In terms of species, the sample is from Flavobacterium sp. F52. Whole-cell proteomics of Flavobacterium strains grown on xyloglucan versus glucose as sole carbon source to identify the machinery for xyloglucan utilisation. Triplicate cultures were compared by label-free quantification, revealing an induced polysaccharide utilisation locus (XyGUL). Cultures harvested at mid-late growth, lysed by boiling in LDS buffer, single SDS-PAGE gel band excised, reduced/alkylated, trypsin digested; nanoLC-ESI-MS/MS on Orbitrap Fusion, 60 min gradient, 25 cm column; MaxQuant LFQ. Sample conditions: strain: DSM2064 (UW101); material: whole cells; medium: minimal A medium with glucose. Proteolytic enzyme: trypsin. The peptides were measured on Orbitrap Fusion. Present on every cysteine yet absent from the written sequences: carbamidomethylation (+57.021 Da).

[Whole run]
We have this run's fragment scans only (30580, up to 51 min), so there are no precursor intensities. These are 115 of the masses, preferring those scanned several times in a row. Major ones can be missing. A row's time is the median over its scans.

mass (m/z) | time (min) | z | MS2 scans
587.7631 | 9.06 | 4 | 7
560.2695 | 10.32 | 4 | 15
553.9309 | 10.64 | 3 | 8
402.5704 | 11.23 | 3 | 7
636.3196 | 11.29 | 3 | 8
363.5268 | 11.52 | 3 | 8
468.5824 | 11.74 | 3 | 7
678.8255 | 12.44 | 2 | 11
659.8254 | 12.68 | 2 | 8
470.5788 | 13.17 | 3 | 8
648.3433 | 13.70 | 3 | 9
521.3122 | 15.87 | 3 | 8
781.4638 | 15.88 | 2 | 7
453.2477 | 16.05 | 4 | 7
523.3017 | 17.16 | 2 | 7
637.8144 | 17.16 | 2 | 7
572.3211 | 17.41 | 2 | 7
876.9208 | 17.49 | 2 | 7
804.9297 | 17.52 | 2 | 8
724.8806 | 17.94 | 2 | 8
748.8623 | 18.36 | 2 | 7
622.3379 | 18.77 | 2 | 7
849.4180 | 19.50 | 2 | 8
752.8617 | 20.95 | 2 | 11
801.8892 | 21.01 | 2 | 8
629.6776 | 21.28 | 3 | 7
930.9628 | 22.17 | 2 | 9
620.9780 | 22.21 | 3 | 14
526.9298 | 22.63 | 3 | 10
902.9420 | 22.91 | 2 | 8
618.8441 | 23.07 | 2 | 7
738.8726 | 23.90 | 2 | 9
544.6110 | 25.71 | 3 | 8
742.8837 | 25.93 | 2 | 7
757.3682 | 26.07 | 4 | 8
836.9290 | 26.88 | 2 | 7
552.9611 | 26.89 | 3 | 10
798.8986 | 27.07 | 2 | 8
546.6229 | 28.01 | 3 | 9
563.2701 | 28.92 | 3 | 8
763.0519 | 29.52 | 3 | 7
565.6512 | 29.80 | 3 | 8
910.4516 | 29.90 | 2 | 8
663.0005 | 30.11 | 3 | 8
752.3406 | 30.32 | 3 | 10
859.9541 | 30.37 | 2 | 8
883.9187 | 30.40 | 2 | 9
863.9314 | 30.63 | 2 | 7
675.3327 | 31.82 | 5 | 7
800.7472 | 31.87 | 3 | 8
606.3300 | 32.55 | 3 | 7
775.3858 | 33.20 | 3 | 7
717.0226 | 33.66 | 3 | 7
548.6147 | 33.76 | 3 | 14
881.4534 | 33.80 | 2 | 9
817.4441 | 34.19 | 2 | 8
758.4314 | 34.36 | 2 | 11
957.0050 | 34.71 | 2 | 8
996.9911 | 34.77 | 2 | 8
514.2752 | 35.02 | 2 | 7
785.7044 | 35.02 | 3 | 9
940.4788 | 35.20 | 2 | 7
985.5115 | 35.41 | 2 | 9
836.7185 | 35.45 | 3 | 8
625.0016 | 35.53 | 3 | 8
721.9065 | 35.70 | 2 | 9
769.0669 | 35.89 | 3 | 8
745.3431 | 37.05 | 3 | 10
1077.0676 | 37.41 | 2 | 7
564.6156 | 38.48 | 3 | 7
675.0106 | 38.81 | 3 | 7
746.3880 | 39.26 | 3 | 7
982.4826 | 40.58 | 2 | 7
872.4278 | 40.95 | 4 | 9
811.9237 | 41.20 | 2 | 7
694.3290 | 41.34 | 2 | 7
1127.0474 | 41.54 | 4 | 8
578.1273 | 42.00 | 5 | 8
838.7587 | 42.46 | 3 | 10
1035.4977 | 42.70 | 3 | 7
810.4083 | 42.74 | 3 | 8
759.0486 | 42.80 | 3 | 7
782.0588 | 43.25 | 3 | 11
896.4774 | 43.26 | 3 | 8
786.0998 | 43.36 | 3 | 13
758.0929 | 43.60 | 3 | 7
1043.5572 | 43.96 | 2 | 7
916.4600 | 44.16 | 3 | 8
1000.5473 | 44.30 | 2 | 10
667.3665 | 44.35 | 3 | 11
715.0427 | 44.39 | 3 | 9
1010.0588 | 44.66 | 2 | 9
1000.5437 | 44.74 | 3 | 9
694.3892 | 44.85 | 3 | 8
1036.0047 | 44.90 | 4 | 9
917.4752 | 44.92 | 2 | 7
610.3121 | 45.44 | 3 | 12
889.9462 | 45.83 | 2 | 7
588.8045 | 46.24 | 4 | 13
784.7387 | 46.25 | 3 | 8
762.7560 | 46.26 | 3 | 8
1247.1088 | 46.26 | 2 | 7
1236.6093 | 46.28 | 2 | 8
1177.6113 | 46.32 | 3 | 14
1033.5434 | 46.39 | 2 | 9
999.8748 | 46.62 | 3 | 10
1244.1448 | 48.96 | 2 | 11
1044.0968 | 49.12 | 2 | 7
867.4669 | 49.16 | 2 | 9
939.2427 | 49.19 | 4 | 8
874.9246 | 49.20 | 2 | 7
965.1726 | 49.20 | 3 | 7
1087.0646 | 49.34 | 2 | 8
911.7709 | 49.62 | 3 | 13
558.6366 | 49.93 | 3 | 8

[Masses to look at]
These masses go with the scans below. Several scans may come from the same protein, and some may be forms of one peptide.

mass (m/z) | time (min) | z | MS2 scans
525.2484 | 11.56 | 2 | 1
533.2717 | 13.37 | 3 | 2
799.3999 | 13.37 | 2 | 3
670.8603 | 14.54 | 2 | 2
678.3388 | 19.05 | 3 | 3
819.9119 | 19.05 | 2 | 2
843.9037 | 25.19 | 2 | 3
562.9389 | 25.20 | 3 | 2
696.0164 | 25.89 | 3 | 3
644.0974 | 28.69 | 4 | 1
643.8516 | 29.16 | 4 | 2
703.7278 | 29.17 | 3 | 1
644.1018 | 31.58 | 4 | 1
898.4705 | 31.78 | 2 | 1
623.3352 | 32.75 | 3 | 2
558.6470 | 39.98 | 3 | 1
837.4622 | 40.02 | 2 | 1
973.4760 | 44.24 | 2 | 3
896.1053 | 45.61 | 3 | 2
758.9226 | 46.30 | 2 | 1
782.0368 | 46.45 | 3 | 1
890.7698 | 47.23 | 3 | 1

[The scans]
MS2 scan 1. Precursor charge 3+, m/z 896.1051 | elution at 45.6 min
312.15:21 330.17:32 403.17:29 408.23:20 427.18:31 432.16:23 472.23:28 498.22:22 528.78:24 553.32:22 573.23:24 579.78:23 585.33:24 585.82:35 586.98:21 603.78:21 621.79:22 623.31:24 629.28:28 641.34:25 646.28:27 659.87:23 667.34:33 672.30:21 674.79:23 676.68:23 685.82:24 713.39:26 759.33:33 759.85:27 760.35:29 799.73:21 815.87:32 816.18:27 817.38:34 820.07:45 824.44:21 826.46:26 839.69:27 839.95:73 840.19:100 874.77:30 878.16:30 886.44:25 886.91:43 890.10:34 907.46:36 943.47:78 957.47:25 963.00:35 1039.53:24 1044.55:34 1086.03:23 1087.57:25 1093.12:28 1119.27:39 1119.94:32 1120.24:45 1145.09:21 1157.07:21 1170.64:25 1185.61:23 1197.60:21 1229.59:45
Fragment annotation: b3-H2O 312.15; b3 330.17; y9 2+ 472.23; y10 2+ 528.78; y11-CH4SO 2+ 553.32; y11 2+ 585.33; b12 2+ 759.33; b13 2+ 815.87; prec-CH4SO 3+ 874.77; y8 886.44; prec-H2O 3+ 890.10; y9 943.47; y17 2+ 963.00; y10-NH3 1039.53; y19 2+ 1086.03; y21-CH4SO 2+ 1197.60; y21 2+ 1229.59
Leading candidate: DITWDMIHYDVQLIGGM(ox)VLHEGK
Probability correct: 0.90
Other contenders: none
From: Protein translocase subunit SecA (secA, A0A444W406, Flavobacterium anhuiense)

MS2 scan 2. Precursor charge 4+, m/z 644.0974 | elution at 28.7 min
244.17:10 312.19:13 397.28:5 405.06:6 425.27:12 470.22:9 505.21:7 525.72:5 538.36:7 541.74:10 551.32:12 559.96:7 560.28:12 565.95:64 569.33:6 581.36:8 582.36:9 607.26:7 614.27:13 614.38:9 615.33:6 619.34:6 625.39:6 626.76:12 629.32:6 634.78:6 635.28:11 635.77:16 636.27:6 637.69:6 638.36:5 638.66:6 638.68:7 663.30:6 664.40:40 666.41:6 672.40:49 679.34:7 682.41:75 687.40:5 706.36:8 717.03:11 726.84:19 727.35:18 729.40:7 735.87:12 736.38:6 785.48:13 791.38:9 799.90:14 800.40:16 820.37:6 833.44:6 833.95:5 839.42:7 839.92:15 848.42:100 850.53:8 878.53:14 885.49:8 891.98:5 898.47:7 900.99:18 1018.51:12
Fragment annotation: y2 244.17; b3 312.19; a4 397.28; b4 425.27; b5 538.36; y14 3+ 565.95; PLIISG internal 581.36; y5 614.38; b6 625.39; b7-H2O 664.40; y18 3+ 679.34; b7 682.41; y19 3+ 717.03; y12-NH3 2+ 727.35; y6 729.40; y12 2+ 735.87; y13-NH3 2+ 791.38; y13 2+ 799.90; y14-H2O 2+ 839.42; y14-NH3 2+ 839.92; y14 2+ 848.42; a9 850.53; b9 878.53; y18 2+ 1018.51
Leading candidate: TPLIISGPVPQGDRHEFN(deam)ELKPK
Probability correct: 0.95
Other contenders: none
From: Protein translocase subunit SecA (secA, A0A444W406, Flavobacterium anhuiense)

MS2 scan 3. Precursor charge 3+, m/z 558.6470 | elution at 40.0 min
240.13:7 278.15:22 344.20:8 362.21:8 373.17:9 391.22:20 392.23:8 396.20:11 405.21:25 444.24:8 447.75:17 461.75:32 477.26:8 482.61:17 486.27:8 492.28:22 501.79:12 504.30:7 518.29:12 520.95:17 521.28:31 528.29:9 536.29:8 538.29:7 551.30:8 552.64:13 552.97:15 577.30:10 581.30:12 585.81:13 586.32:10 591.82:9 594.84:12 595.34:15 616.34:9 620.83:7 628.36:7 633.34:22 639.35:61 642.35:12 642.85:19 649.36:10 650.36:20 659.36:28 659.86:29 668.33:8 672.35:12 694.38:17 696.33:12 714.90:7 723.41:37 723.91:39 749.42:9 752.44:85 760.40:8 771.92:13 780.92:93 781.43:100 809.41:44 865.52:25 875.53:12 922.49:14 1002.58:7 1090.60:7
Fragment annotation: y2 278.15; IFT-H2O internal 344.20; IFT internal 362.21; b7-H2O 2+ 396.20; b7 2+ 405.21; KEVS internal 444.24; b8 2+ 461.75; y12 3+ 482.61; y4 492.28; y8 2+ 501.79; b9 2+ 518.29; y13 3+ 520.95; prec-H2O 3+ 552.64; prec-NH3 3+ 552.97; b10 2+ 591.82; y10 2+ 594.84; y10 2+ M+1 595.34; b11-H2O 2+ 633.34; y5 639.35; b11 2+ 642.35; y11-H2O 2+ 650.36; y11 2+ 659.36; y11 2+ M+1 659.86; b6 672.35; y12-NH3 2+ 714.90; y12 2+ 723.41; y12 2+ M+1 723.91; y6 752.44; y13-H2O 2+ 771.92; y13 2+ 780.92; y13 2+ M+1 781.43; b7 809.41; y7 865.52; b8 922.49; y8 1002.58
Leading candidate: IDKEVSHIIFTIMK
Probability correct: 0.99
Other contenders: none

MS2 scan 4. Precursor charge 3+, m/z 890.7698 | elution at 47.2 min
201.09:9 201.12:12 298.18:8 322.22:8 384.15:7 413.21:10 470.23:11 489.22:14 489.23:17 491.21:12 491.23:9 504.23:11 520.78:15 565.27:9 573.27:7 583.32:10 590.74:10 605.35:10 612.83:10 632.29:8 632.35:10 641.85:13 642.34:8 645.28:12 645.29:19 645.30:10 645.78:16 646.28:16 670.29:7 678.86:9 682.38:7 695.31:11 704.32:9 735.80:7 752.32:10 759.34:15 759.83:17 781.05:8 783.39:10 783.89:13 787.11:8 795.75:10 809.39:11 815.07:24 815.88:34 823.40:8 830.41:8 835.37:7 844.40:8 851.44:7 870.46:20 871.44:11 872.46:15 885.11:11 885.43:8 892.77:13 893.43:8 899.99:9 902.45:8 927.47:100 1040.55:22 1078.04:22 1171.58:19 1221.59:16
Compared with scan 1, the neutral mass is about 16.01 Da lighter. The peaks in common include scan 1's b12 2+ and b13 2+. Shifted by that mass, divided by the ion's charge: scan 1's y9 to 927.47, y10 2+ to 520.78, y19 2+ to 1078.04, y21 2+ to 1221.59.
Fragment annotation: a2 201.12; y4 470.23; y10 2+ 520.78; y5 583.32; y12-H2O 2+ 632.35; b10 2+ 645.78; b10 2+ M+1 646.28; y6 682.38; b11 2+ 695.31; b12 2+ 759.34; y20 3+ 781.05; b13 2+ 815.88; y8 870.46; prec-NH3 3+ 885.11; y9 927.47; y10 1040.55; y19 2+ 1078.04; y21 2+ 1221.59
Leading candidate: DITWDMIHYDVQLIGGMVLHEGK
Probability correct: 0.99
Other contenders: none
From: Protein translocase subunit SecA (secA, A0A444W406, Flavobacterium anhuiense)

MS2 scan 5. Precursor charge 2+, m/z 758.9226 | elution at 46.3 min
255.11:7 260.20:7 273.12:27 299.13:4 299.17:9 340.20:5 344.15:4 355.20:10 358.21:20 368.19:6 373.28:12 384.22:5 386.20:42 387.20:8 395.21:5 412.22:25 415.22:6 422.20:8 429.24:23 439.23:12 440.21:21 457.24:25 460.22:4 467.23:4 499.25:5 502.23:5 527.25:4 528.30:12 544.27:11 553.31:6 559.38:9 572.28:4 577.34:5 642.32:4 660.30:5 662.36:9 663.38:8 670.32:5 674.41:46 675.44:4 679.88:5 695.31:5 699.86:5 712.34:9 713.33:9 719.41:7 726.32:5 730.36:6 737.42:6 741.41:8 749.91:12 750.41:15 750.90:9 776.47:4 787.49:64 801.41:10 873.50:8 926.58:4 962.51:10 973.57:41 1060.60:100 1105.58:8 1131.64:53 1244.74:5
Fragment annotation: b3-H2O 255.11; y2 260.20; b3 273.12; NLA internal 299.17; a4 358.21; b4-H2O 368.19; y3 373.28; b4 386.20; SWL internal 387.20; LDSV internal 415.22; a5 429.24; b5-H2O 439.23; b5-NH3 440.21; b5 457.24; SWLD internal 502.23; b6-NH3 527.25; b6 544.27; y5 559.38; y6 674.41; y12 2+ 679.88; b7-H2O 712.34; b7-NH3 713.33; b7 730.36; prec-H2O 2+ 749.91; prec-NH3 2+ 750.41; y7 787.49; y8 973.57; y9 1060.60; y10 1131.64; y11 1244.74
Leading candidate: GTNLASWLDSVLLK
Probability correct: 0.99
Other contenders: none

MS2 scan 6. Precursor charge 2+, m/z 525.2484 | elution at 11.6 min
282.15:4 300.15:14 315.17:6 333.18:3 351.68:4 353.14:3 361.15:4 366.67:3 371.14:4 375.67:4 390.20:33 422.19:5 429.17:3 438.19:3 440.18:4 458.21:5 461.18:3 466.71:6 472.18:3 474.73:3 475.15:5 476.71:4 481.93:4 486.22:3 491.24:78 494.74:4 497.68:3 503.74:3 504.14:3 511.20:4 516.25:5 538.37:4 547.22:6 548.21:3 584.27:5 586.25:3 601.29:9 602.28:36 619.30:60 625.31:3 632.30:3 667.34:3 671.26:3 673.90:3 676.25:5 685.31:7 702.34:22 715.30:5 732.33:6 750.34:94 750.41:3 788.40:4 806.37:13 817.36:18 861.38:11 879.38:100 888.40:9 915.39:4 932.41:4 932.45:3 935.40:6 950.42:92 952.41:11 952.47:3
Fragment annotation: b3-H2O 282.15; b3 300.15; y3-H2O 315.17; y3 333.18; MQT internal 361.15; y7-H2O 2+ 366.67; y7 2+ 375.67; y4 390.20; y9-H2O 2+ 466.71; y5 491.24; prec-H2O 2+ 516.25; y6-H2O 601.29; y6-NH3 602.28; y6 619.30; y7-H2O 732.33; y7 750.34; y8-H2O 861.38; y8 879.38; y9-H2O 932.41; y9 950.42
Leading candidate: VAEMQTGEGK
Probability correct: 0.99
Other contenders: none
From: Protein translocase subunit SecA (secA, A0A444W406, Flavobacterium anhuiense)

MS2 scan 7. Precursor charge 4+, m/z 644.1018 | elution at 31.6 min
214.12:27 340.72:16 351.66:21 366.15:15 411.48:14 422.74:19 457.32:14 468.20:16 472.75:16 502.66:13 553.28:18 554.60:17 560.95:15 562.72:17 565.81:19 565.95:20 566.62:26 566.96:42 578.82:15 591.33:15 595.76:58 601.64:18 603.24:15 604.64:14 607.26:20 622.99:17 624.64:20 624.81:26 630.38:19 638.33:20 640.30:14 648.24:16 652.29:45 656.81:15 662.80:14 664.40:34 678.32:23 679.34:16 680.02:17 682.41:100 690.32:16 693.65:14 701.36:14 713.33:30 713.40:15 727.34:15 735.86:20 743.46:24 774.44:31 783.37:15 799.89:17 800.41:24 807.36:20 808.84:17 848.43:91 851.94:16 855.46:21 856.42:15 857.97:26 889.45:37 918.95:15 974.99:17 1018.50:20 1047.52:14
Fragment annotation: none
Leading candidate: unassigned

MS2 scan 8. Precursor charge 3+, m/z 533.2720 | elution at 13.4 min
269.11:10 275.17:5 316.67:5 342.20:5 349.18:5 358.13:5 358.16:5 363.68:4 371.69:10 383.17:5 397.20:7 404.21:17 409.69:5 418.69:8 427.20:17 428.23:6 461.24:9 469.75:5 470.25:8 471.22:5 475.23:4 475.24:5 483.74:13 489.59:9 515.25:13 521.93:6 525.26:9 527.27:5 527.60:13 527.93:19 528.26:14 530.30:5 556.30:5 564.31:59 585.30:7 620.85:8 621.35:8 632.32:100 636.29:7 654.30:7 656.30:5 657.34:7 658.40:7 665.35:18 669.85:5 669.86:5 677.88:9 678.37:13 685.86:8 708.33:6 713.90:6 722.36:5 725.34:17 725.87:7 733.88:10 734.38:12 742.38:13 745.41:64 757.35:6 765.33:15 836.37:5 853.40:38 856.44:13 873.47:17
Fragment annotation: b2 269.11; y3 275.17; y6 2+ 316.67; IVE internal 342.20; VEE internal 358.16; b3 397.20; y4 404.21; b7-NH3 2+ 418.69; b7 2+ 427.20; y8-H2O 2+ 428.23; b8-NH3 2+ 475.23; b8 2+ 483.74; y5-H2O 515.25; b4 525.26; prec-H2O 3+ 527.27; prec-NH3 3+ 527.60; prec-NH3 3+ M+1 527.93; y6 632.32; b5-H2O 636.29; b5 654.30; y12 2+ 665.35; b6 725.34; y13 2+ 733.88; y13 2+ M+1 734.38; y7 745.41; b7-NH3 836.37; b7 853.40; y8-NH3 856.44; y8 873.47
Leading candidate: MHKQEAQIVEEAGK
Probability correct: 0.99
Other contenders: none
From: Protein translocase subunit SecA (secA, A0A444W406, Flavobacterium anhuiense)

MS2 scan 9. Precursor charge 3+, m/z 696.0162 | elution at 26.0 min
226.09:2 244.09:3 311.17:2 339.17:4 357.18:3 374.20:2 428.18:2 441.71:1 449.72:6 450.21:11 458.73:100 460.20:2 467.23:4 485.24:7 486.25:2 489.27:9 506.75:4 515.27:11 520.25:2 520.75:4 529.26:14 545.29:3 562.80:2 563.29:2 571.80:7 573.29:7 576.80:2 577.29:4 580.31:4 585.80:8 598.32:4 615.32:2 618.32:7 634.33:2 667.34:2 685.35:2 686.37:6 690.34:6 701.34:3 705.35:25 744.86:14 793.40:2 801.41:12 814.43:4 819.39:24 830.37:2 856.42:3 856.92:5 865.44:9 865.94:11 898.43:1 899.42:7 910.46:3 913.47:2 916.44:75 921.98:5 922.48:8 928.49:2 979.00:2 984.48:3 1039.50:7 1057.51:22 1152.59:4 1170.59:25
Fragment annotation: b2-H2O 226.09; b2 244.09; b3-H2O 339.17; b3 357.18; PNSE internal 428.18; y8-H2O 2+ 449.72; y8-NH3 2+ 450.21; y8 2+ 458.73; SKDE internal 460.20; b4-H2O 467.23; b4 485.24; KDEI internal 486.25; y4 489.27; y9-NH3 2+ 506.75; y9 2+ 515.27; b9-H2O 2+ 520.25; b9-NH3 2+ 520.75; b9 2+ 529.26; b10-H2O 2+ 576.80; b10-NH3 2+ 577.29; b5-H2O 580.31; b10 2+ 585.80; b5 598.32; y5 618.32; b11 2+ 634.33; b6-H2O 667.34; b6 685.35; prec-NH3 3+ 690.34; y12 2+ 701.34; y6 705.35; y13 2+ 744.86; y14 2+ 801.41; y7 819.39; y15-H2O 2+ 856.42; y15-NH3 2+ 856.92; y15 2+ 865.44; y15 2+ M+1 865.94; y8-H2O 898.43; y8-NH3 899.42; b8-H2O 910.46; y16-NH3 2+ 913.47; y8 916.44; y16 2+ 921.98; y16 2+ M+1 922.48; y17 2+ 979.00; b9-H2O 1039.50; b9 1057.51; b10-H2O 1152.59; b10 1170.59
Leading candidate: ENLQLSKDEIPNSESLNR
Probability correct: 0.50
Other contenders: ENLQLSKDEIPNSESINR (0.50)
From: a variant or close relative of Protein translocase subunit SecA (secA, A0A444W406, Flavobacterium anhuiense)

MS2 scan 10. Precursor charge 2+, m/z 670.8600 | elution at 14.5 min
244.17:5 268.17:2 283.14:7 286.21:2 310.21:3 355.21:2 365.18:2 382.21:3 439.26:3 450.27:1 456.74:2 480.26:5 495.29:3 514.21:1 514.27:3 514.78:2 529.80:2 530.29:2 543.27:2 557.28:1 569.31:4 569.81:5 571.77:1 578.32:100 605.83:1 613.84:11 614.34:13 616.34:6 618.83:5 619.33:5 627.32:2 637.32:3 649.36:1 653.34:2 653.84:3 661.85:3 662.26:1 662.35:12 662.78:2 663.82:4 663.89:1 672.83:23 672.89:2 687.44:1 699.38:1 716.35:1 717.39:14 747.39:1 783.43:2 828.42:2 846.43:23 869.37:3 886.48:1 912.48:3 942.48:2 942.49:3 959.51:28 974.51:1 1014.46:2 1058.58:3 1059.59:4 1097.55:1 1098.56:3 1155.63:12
Fragment annotation: y2 244.17; APV internal 268.17; b3 283.14; PVL internal 310.21; b4-NH3 365.18; b4 382.21; PVLE internal 439.26; y8 2+ 480.26; b5 495.29; y9 2+ 529.80; y10-H2O 2+ 569.31; y10-NH3 2+ 569.81; y10 2+ 578.32; y11 2+ 613.84; y11 2+ M+1 614.34; y5 616.34; prec-H2O 2+ 661.85; prec-NH3 2+ 662.35; y6-H2O 699.38; y6 717.39; y7-H2O 828.42; y7 846.43; y8-NH3 942.49; y8 959.51; y9 1058.58; y9 M+1 1059.59; b10 1097.55; y10 1155.63
Leading candidate: NAPVLETSREPK
Probability correct: 0.99
Other contenders: none

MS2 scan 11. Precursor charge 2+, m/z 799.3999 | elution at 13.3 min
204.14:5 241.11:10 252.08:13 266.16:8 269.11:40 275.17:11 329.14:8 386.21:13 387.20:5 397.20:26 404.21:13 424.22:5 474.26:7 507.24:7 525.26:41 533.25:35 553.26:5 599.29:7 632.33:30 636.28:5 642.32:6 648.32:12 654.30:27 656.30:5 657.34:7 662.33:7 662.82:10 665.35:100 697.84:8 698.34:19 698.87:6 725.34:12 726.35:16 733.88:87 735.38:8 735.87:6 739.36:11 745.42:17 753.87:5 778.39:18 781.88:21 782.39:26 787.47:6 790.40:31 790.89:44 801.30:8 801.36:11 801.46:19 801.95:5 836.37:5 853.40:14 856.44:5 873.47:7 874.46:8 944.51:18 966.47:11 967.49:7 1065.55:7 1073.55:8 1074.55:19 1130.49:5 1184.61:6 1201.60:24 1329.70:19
Same neutral mass as scan 8, at another charge and at about the same time. The peaks in common include that scan's b7, y3, y4, y6, y7, y8, y12 2+ and y13 2+.
Fragment annotation: a2 241.11; HK internal 266.16; b2 269.11; y3 275.17; QEA internal 329.14; y4-H2O 386.21; b3 397.20; y4 404.21; b4-H2O 507.24; b4 525.26; y5 533.25; y6 632.33; b5 654.30; b11 2+ 662.33; y12 2+ 665.35; b12 2+ 697.84; b6 725.34; b13 2+ 726.35; y13 2+ 733.88; y7 745.42; prec-H2O 2+ 790.40; prec-NH3 2+ 790.89; b7-NH3 836.37; b7 853.40; y8-NH3 856.44; y8 873.47; y9 944.51; b8 966.47; b9 1065.55; y10 1073.55; y11 1201.60; y12 1329.70
Leading candidate: MHKQEAQIVEEAGK
Probability correct: 0.99
Other contenders: none
From: Protein translocase subunit SecA (secA, A0A444W406, Flavobacterium anhuiense)

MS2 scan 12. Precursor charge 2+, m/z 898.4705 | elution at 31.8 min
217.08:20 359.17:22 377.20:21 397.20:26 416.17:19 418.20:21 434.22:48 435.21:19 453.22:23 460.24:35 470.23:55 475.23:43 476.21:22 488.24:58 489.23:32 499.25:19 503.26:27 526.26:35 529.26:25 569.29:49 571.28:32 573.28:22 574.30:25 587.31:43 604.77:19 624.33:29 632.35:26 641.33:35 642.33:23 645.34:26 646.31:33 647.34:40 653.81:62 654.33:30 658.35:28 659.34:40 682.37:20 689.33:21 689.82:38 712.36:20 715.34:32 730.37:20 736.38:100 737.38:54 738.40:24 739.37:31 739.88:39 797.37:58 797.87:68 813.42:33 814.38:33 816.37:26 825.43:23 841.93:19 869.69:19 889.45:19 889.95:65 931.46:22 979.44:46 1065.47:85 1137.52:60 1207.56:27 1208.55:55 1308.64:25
Fragment annotation: none
Leading candidate: unidentified
Some peaks fit a peptide that may have been co-isolated: SLSEAVAASYGWHGAMR [z=2] - y3 377.20; y4 434.22; b5 488.24; y5 571.28; b6 587.31; b7 658.35; y7 814.38

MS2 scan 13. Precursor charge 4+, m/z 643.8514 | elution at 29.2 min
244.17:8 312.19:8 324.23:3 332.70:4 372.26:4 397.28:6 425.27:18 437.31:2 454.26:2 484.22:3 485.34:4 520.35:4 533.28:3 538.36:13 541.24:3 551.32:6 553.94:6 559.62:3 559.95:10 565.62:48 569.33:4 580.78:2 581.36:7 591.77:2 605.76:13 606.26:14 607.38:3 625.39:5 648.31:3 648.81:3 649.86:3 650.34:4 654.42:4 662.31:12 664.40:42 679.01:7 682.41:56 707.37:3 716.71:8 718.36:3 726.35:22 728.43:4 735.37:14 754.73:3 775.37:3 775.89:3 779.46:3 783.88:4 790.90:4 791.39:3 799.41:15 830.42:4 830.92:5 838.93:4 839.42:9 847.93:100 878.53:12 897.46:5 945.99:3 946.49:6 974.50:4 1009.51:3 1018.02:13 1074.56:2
Against scan 2, the neutral mass is about 0.98 Da lighter. Shared peaks include that scan's b3, b4, b5, b6, b7, b9 and y2. Shifted by that mass, divided by the ion's charge: that scan's y6 to 728.43, y12 2+ to 735.37, y13 2+ to 799.41, y14 2+ to 847.93, y14 3+ to 565.62.
Fragment annotation: y2 244.17; b3 312.19; PLI internal 324.23; y3 372.26; a4 397.28; b4 425.27; PLII internal 437.31; y4 485.34; b5-H2O 520.35; b5 538.36; y14 3+ 565.62; PLIISG internal 581.36; b6-H2O 607.38; b6 625.39; a7 654.42; b7-H2O 664.40; y18 3+ 679.01; b7 682.41; y19 3+ 716.71; y6 728.43; y12 2+ 735.37; b8 779.46; y13-NH3 2+ 790.90; y13 2+ 799.41; y14-H2O 2+ 838.93; y14-NH3 2+ 839.42; y14 2+ 847.93; b9 878.53; y15 2+ 897.46; y16 2+ 945.99; y16 2+ M+1 946.49; y17 2+ 974.50; y18-NH3 2+ 1009.51; y18 2+ 1018.02; y19 2+ 1074.56
Leading candidate: TPLIISGPVPQGDRHEFNELKPK
Probability correct: 0.98
Other contenders: none
From: Protein translocase subunit SecA (secA, A0A444W406, Flavobacterium anhuiense)

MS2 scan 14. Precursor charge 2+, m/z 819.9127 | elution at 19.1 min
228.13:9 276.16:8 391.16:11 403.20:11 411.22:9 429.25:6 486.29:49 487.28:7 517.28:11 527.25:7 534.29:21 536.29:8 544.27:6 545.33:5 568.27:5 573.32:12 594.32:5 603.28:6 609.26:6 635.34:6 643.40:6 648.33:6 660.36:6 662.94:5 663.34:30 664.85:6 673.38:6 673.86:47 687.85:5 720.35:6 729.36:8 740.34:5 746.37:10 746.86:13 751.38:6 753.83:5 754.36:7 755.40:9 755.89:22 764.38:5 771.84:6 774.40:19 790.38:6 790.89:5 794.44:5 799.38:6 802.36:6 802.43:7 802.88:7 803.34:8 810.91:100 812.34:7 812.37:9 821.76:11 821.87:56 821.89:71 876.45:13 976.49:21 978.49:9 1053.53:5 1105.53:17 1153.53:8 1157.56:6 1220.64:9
Fragment annotation: y2 276.16; b3-H2O 403.20; y4 486.29; b4 534.29; y10-H2O 2+ 544.27; b10-H2O 2+ 568.27; y5 573.32; a5 635.34; y6 660.36; b5 663.34; y12-H2O 2+ 664.85; y12 2+ 673.86; b6-H2O 746.37; b13 2+ 746.86; y13 2+ 755.40; b6 764.38; y7 774.40; prec-H2O 2+ 810.91; y9 976.49; y10 1105.53; b10 1153.53
Leading candidate: EYKLETTNSSPIEK
Probability correct: 0.99
Other contenders: none

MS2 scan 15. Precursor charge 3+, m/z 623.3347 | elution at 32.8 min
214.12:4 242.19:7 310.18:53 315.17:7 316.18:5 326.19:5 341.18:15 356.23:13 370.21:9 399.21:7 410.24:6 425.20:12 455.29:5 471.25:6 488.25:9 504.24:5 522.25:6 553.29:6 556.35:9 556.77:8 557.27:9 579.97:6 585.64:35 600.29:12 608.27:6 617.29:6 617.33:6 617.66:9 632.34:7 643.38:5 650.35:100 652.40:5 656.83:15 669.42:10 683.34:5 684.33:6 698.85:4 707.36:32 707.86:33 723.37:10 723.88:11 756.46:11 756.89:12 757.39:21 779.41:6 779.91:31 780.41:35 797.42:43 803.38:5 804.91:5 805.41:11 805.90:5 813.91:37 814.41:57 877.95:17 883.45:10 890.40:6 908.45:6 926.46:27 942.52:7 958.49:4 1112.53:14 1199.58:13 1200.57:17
Fragment annotation: NV internal 214.12; b2 242.19; y2 310.18; NVT internal 315.17; PKD internal 341.18; b3 356.23; y6 2+ 399.21; y3 425.20; b4 455.29; TLSW internal 488.25; PKDY internal 504.24; y4 553.29; b5 556.35; y8 2+ 556.77; y8 2+ M+1 557.27; y14 3+ 585.64; y9 2+ 600.29; prec-H2O 3+ 617.33; prec-NH3 3+ 617.66; y5-H2O 632.34; y5 650.35; b6-NH3 652.40; y10 2+ 656.83; b6 669.42; y11-NH3 2+ 698.85; y11 2+ 707.36; y11 2+ M+1 707.86; b7 756.46; y12 2+ 756.89; y12 2+ M+1 757.39; y6-H2O 779.41; b13 2+ 779.91; b13 2+ M+1 780.41; y6 797.42; y13-H2O 2+ 804.91; y13-NH3 2+ 805.41; y13 2+ 813.91; y13 2+ M+1 814.41; y14 2+ 877.95; y7-H2O 908.45; y7 926.46; y8 1112.53; y9 1199.58; y9 M+1 1200.57
Leading candidate: LKNVTLSWEFPKDYK
Probability correct: 0.99
Other contenders: none

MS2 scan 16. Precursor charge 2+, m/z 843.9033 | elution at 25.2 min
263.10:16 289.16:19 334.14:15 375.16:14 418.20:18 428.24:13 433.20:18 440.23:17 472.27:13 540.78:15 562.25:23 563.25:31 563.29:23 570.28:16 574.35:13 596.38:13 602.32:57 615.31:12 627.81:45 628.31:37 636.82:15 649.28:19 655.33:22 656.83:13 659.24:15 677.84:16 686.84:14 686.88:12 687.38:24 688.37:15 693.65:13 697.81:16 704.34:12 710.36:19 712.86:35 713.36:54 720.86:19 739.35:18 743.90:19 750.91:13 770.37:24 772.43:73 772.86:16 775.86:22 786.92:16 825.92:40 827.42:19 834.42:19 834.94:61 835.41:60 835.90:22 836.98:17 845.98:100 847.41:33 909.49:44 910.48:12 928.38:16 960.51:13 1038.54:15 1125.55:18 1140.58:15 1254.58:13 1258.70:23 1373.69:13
Fragment annotation: b2 263.10; y2 289.16; b3 334.14; y3 418.20; b4 433.20; b5 562.25; y10 2+ 563.29; y5 602.32; y11 2+ 627.81; b6 649.28; y13-NH3 2+ 704.34; y13 2+ 712.86; y13 2+ M+1 713.36; y14 2+ 770.37; y7 772.43; prec-NH3 2+ 835.41; y8 909.49; y9 1038.54; y10 1125.55; y11 1254.58
Leading candidate: FDAVESEHGLAIENR
Probability correct: 0.99
Other contenders: none

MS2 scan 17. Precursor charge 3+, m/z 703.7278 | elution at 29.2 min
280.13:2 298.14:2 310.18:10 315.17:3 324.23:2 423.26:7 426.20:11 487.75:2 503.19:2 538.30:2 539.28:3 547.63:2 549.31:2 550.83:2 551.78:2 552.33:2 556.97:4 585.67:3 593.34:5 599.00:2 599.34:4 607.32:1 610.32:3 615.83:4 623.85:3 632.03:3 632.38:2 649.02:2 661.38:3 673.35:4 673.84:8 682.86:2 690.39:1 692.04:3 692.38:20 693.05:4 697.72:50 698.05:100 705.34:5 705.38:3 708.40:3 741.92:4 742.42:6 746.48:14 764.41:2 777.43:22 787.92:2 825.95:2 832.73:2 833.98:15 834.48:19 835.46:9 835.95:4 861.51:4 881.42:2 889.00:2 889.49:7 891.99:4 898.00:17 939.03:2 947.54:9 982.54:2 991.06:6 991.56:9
Fragment annotation: b3-NH3 298.14; y2 310.18; b3 315.17; PLL internal 324.23; y3 423.26; b4-NH3 426.20; b9-H2O 2+ 487.75; b5-H2O 538.30; b5-NH3 539.28; b10-H2O 2+ 551.78; y15 3+ 599.00; y15 3+ M+1 599.34; b6-NH3 610.32; b11-H2O 2+ 615.83; y10 2+ 623.85; y16 3+ 632.03; b12-H2O 2+ 673.35; b12-NH3 2+ 673.84; y11 2+ 692.38; prec-H2O 3+ 697.72; prec-NH3 3+ 698.05; b7-H2O 708.40; y12 2+ 741.92; y12 2+ M+1 742.42; y6 746.48; y13 2+ 777.43; y14 2+ 833.98; y14 2+ M+1 834.48; b15-NH3 2+ 835.46; y7 861.51; y15-H2O 2+ 889.00; y15-NH3 2+ 889.49; b16-NH3 2+ 891.99; y15 2+ 898.00; y16-NH3 2+ 939.03; y16 2+ 947.54; y17-NH3 2+ 982.54; y17 2+ 991.06; y17 2+ M+1 991.56
Leading candidate: QSVQLAVHEQKDPLLIYK
Probability correct: 0.99
Other contenders: none
From: Protein translocase subunit SecA (secA, A0A444W406, Flavobacterium anhuiense)

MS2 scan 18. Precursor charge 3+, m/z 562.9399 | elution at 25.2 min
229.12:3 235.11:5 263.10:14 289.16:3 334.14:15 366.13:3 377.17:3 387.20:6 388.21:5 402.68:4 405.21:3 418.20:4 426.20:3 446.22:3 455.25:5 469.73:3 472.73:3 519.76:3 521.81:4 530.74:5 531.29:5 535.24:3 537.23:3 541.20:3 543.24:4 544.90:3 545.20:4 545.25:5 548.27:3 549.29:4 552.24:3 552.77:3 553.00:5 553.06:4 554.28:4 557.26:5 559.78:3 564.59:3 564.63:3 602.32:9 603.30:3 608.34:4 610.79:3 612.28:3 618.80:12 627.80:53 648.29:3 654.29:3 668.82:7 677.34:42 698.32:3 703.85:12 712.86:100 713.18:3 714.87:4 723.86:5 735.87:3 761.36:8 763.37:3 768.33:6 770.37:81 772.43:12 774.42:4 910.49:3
The same neutral mass as scan 16, in a different charge state and at about the same time. Recurring here: that scan's b3, y2, y3, y5, y7, y11 2+, y13 2+ and y14 2+.
Fragment annotation: a2 235.11; b2 263.10; y2 289.16; b3 334.14; y3 418.20; y8 2+ 455.25; y4 531.29; b10 2+ 543.24; y10-H2O 2+ 554.28; prec-NH3 3+ 557.26; y5 602.32; y11-H2O 2+ 618.80; y11 2+ 627.80; y12-NH3 2+ 668.82; y12 2+ 677.34; y13-H2O 2+ 703.85; y13 2+ 712.86; y14-H2O 2+ 761.36; y14 2+ 770.37; y7 772.43
Leading candidate: FDAVESEHGLAIENR
Probability correct: 0.99
Other contenders: none

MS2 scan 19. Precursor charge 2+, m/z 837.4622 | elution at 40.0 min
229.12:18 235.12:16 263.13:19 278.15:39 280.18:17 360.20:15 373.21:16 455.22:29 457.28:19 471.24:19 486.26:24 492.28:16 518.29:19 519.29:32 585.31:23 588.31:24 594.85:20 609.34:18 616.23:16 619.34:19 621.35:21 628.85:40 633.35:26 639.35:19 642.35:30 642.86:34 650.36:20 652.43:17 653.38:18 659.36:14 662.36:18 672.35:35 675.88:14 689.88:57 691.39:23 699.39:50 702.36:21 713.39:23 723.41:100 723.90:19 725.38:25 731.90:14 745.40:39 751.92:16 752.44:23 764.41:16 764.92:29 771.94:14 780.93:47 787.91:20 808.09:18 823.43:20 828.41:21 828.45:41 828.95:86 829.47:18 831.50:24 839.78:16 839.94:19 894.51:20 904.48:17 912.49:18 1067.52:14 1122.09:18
Same neutral mass as scan 3, at another charge and at about the same time. The peaks in common include that scan's y2, y4, y5, y6, y10 2+, y11 2+, y12 2+ and y13 2+.
Fragment annotation: b2 229.12; y2 278.15; b4 486.26; y4 492.28; b9 2+ 518.29; y10 2+ 594.85; y5-H2O 621.35; b11-H2O 2+ 633.35; y5 639.35; b11 2+ 642.35; y11-H2O 2+ 650.36; y11 2+ 659.36; b6 672.35; b12-H2O 2+ 689.88; y12 2+ 723.41; y6 752.44; b13 2+ 764.41; b13 2+ M+1 764.92; y13 2+ 780.93; prec-H2O 2+ 828.45; prec-NH3 2+ 828.95; b8-H2O 904.48
Leading candidate: IDKEVSHIIFTIMK
Probability correct: 0.99
Other contenders: none

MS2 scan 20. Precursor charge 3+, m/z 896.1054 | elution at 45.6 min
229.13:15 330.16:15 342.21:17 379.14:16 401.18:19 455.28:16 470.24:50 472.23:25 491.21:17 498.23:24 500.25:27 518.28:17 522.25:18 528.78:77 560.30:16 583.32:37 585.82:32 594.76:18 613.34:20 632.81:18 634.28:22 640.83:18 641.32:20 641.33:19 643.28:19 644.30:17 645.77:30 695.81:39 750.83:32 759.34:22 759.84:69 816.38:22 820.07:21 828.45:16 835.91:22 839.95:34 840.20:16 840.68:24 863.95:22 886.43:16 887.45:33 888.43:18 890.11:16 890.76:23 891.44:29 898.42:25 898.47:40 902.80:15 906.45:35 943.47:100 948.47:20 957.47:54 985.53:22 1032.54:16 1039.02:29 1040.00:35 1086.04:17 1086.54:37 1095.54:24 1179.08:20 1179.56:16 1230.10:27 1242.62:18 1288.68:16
Same precursor as scan 1 and at about the same time. The peaks in common include that scan's b3, b12 2+, y8, y9, y9 2+, y10 2+ and y19 2+.
Fragment annotation: b3 330.16; y4 470.24; y9 2+ 472.23; b4-H2O 498.23; y10 2+ 528.78; y5 583.32; y12-NH3 2+ 640.83; y12-NH3 2+ M+1 641.33; b10 2+ 645.77; b12-NH3 2+ 750.83; b12 2+ 759.34; y21 3+ 820.07; y8 886.43; prec-H2O 3+ 890.11; y16 2+ 906.45; y9 943.47; y19 2+ 1086.04; y19 2+ M+1 1086.54; y20 2+ 1179.08
Leading candidate: DITWDMIHYDVQLIGGM(ox)VLHEGK
Probability correct: 0.90
Other contenders: none
From: Protein translocase subunit SecA (secA, A0A444W406, Flavobacterium anhuiense)

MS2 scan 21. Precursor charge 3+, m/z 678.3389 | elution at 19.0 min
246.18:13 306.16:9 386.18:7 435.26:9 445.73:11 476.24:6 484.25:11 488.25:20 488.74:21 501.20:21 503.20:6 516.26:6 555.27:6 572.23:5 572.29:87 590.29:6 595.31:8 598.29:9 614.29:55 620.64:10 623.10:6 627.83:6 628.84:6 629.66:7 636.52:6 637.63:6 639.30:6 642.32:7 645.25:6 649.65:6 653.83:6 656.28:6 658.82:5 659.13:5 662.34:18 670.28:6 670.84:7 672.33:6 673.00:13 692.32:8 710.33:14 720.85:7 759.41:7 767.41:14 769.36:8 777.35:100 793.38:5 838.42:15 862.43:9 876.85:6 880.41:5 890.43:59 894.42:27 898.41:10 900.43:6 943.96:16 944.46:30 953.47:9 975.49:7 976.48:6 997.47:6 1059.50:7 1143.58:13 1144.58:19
Fragment annotation: y2 246.18; PAH internal 306.16; b3 386.18; b7 2+ 445.73; y8 2+ 488.25; y8 2+ M+1 488.74; b4 501.20; y10 2+ 572.29; y5 595.31; b10 2+ 598.29; b5 614.29; y11 2+ 628.84; b11-NH3 2+ 653.83; b11 2+ 662.34; prec-H2O 3+ 672.33; y6-H2O 692.32; y6 710.33; b6 777.35; y7 838.42; a7 862.43; b7 890.43; b15 2+ 894.42; b16 2+ 943.96; b16 2+ M+1 944.46; y8 975.49; y10 1143.58
Leading candidate: RNDDIYIPAHKDGYEVK
Probability correct: 0.99
Other contenders: none

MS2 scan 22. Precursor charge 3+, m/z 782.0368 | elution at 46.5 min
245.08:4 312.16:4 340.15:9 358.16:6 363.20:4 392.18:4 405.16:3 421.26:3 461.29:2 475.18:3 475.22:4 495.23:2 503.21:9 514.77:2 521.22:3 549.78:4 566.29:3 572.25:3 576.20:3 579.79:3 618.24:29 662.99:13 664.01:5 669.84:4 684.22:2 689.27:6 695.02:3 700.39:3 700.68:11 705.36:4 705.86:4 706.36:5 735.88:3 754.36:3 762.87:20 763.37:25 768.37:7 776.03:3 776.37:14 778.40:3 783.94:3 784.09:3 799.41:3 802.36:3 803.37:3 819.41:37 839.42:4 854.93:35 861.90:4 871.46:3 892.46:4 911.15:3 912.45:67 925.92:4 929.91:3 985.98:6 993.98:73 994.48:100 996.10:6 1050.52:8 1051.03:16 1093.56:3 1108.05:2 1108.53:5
Fragment annotation: b2 245.08; b3-H2O 340.15; b3 358.16; DIY internal 392.18; b4-H2O 503.21; b4 521.22; b5-H2O 618.24; y17 3+ 662.99; y11 2+ 669.84; b6-H2O 689.27; y18 3+ 700.68; y12 2+ 705.36; y12 2+ M+1 705.86; y12 2+ M+2 706.36; y13-NH3 2+ 754.36; y13 2+ 762.87; y13 2+ M+1 763.37; y6 768.37; prec-H2O 3+ 776.03; prec-NH3 3+ 776.37; b7-H2O 802.36; y14 2+ 819.41; y7 839.42; y15 2+ 854.93; b15-NH3 2+ 861.90; y16 2+ 912.45; b16-H2O 2+ 925.92; y17 2+ 993.98; y17 2+ M+1 994.48; y18 2+ 1050.52; y18 2+ M+1 1051.03; y19 2+ 1108.05
Leading candidate: EDIYDAIDALEKEAYEISEK
Probability correct: 0.99
Other contenders: none
From: Protein translocase subunit SecA (secA, A0A444W406, Flavobacterium anhuiense)

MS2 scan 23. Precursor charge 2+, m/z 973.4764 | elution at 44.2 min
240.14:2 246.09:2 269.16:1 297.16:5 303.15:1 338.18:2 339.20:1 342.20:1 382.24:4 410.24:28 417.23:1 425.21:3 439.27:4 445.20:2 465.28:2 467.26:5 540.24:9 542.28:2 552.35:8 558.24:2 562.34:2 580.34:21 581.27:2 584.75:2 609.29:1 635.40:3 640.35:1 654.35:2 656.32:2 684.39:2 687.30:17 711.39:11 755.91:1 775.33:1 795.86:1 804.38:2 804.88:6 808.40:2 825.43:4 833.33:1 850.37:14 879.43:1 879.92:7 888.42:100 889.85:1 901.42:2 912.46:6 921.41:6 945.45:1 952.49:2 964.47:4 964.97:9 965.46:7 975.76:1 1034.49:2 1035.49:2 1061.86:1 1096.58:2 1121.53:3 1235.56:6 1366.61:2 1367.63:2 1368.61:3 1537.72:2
Fragment annotation: PAA internal 240.14; MN internal 246.09; PAAG internal 297.16; y2 338.18; b4 339.20; a5 382.24; b5 410.24; y3 425.21; a6 439.27; b6 467.26; y4 540.24; a7 552.35; b7-H2O 562.34; b7 580.34; y10-H2O 2+ 609.29; y5 687.30; b8 711.39; y14-NH3 2+ 795.86; y14 2+ 804.38; b9-NH3 808.40; b9 825.43; y6 850.37; y16-NH3 2+ 879.92; y16 2+ 888.42; b10 912.46; y7 921.41; prec-H2O 2+ 964.47; prec-H2O 2+ M+1 964.97; y8 1034.49; b12 1096.58; y9 1121.53; y10 1235.56; y11 1366.61
Leading candidate: GLPAAGLMNSLAYFDSYR
Probability correct: 0.99
Other contenders: none

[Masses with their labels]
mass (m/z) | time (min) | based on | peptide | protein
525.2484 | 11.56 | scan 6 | VAEMQTGEGK | secA
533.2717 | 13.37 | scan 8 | MHKQEAQIVEEAGK | secA
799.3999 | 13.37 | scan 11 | MHKQEAQIVEEAGK | secA
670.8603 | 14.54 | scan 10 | NAPVLETSREPK | -
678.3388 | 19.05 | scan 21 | RNDDIYIPAHKDGYEVK | -
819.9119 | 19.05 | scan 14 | EYKLETTNSSPIEK | -
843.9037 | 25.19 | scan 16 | FDAVESEHGLAIENR | -
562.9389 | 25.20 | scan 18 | FDAVESEHGLAIENR | -
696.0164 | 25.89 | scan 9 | ENLQLSKDEIPNSESLNR (I or L uncertain) | a variant or close relative of secA
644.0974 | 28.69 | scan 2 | TPLIISGPVPQGDRHEFN(deam)ELKPK | secA
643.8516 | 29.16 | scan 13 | TPLIISGPVPQGDRHEFNELKPK | secA
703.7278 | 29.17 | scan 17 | QSVQLAVHEQKDPLLIYK | secA
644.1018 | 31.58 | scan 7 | unknown | -
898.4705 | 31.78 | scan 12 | unknown | -
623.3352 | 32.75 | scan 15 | LKNVTLSWEFPKDYK | -
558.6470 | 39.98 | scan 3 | IDKEVSHIIFTIMK | -
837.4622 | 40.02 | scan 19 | IDKEVSHIIFTIMK | -
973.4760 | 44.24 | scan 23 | GLPAAGLMNSLAYFDSYR | -
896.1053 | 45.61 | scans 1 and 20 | DITWDMIHYDVQLIGGM(ox)VLHEGK | secA
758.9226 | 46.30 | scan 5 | GTNLASWLDSVLLK | -
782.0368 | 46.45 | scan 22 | EDIYDAIDALEKEAYEISEK | secA
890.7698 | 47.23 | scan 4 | DITWDMIHYDVQLIGGMVLHEGK | secA

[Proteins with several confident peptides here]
- Scans 1, 2, 4, 6, 8, 9, 11, 13, 17, 20 and 22: 7 peptides of Protein translocase subunit SecA (secA, A0A444W406, Flavobacterium anhuiense) or of its close relatives.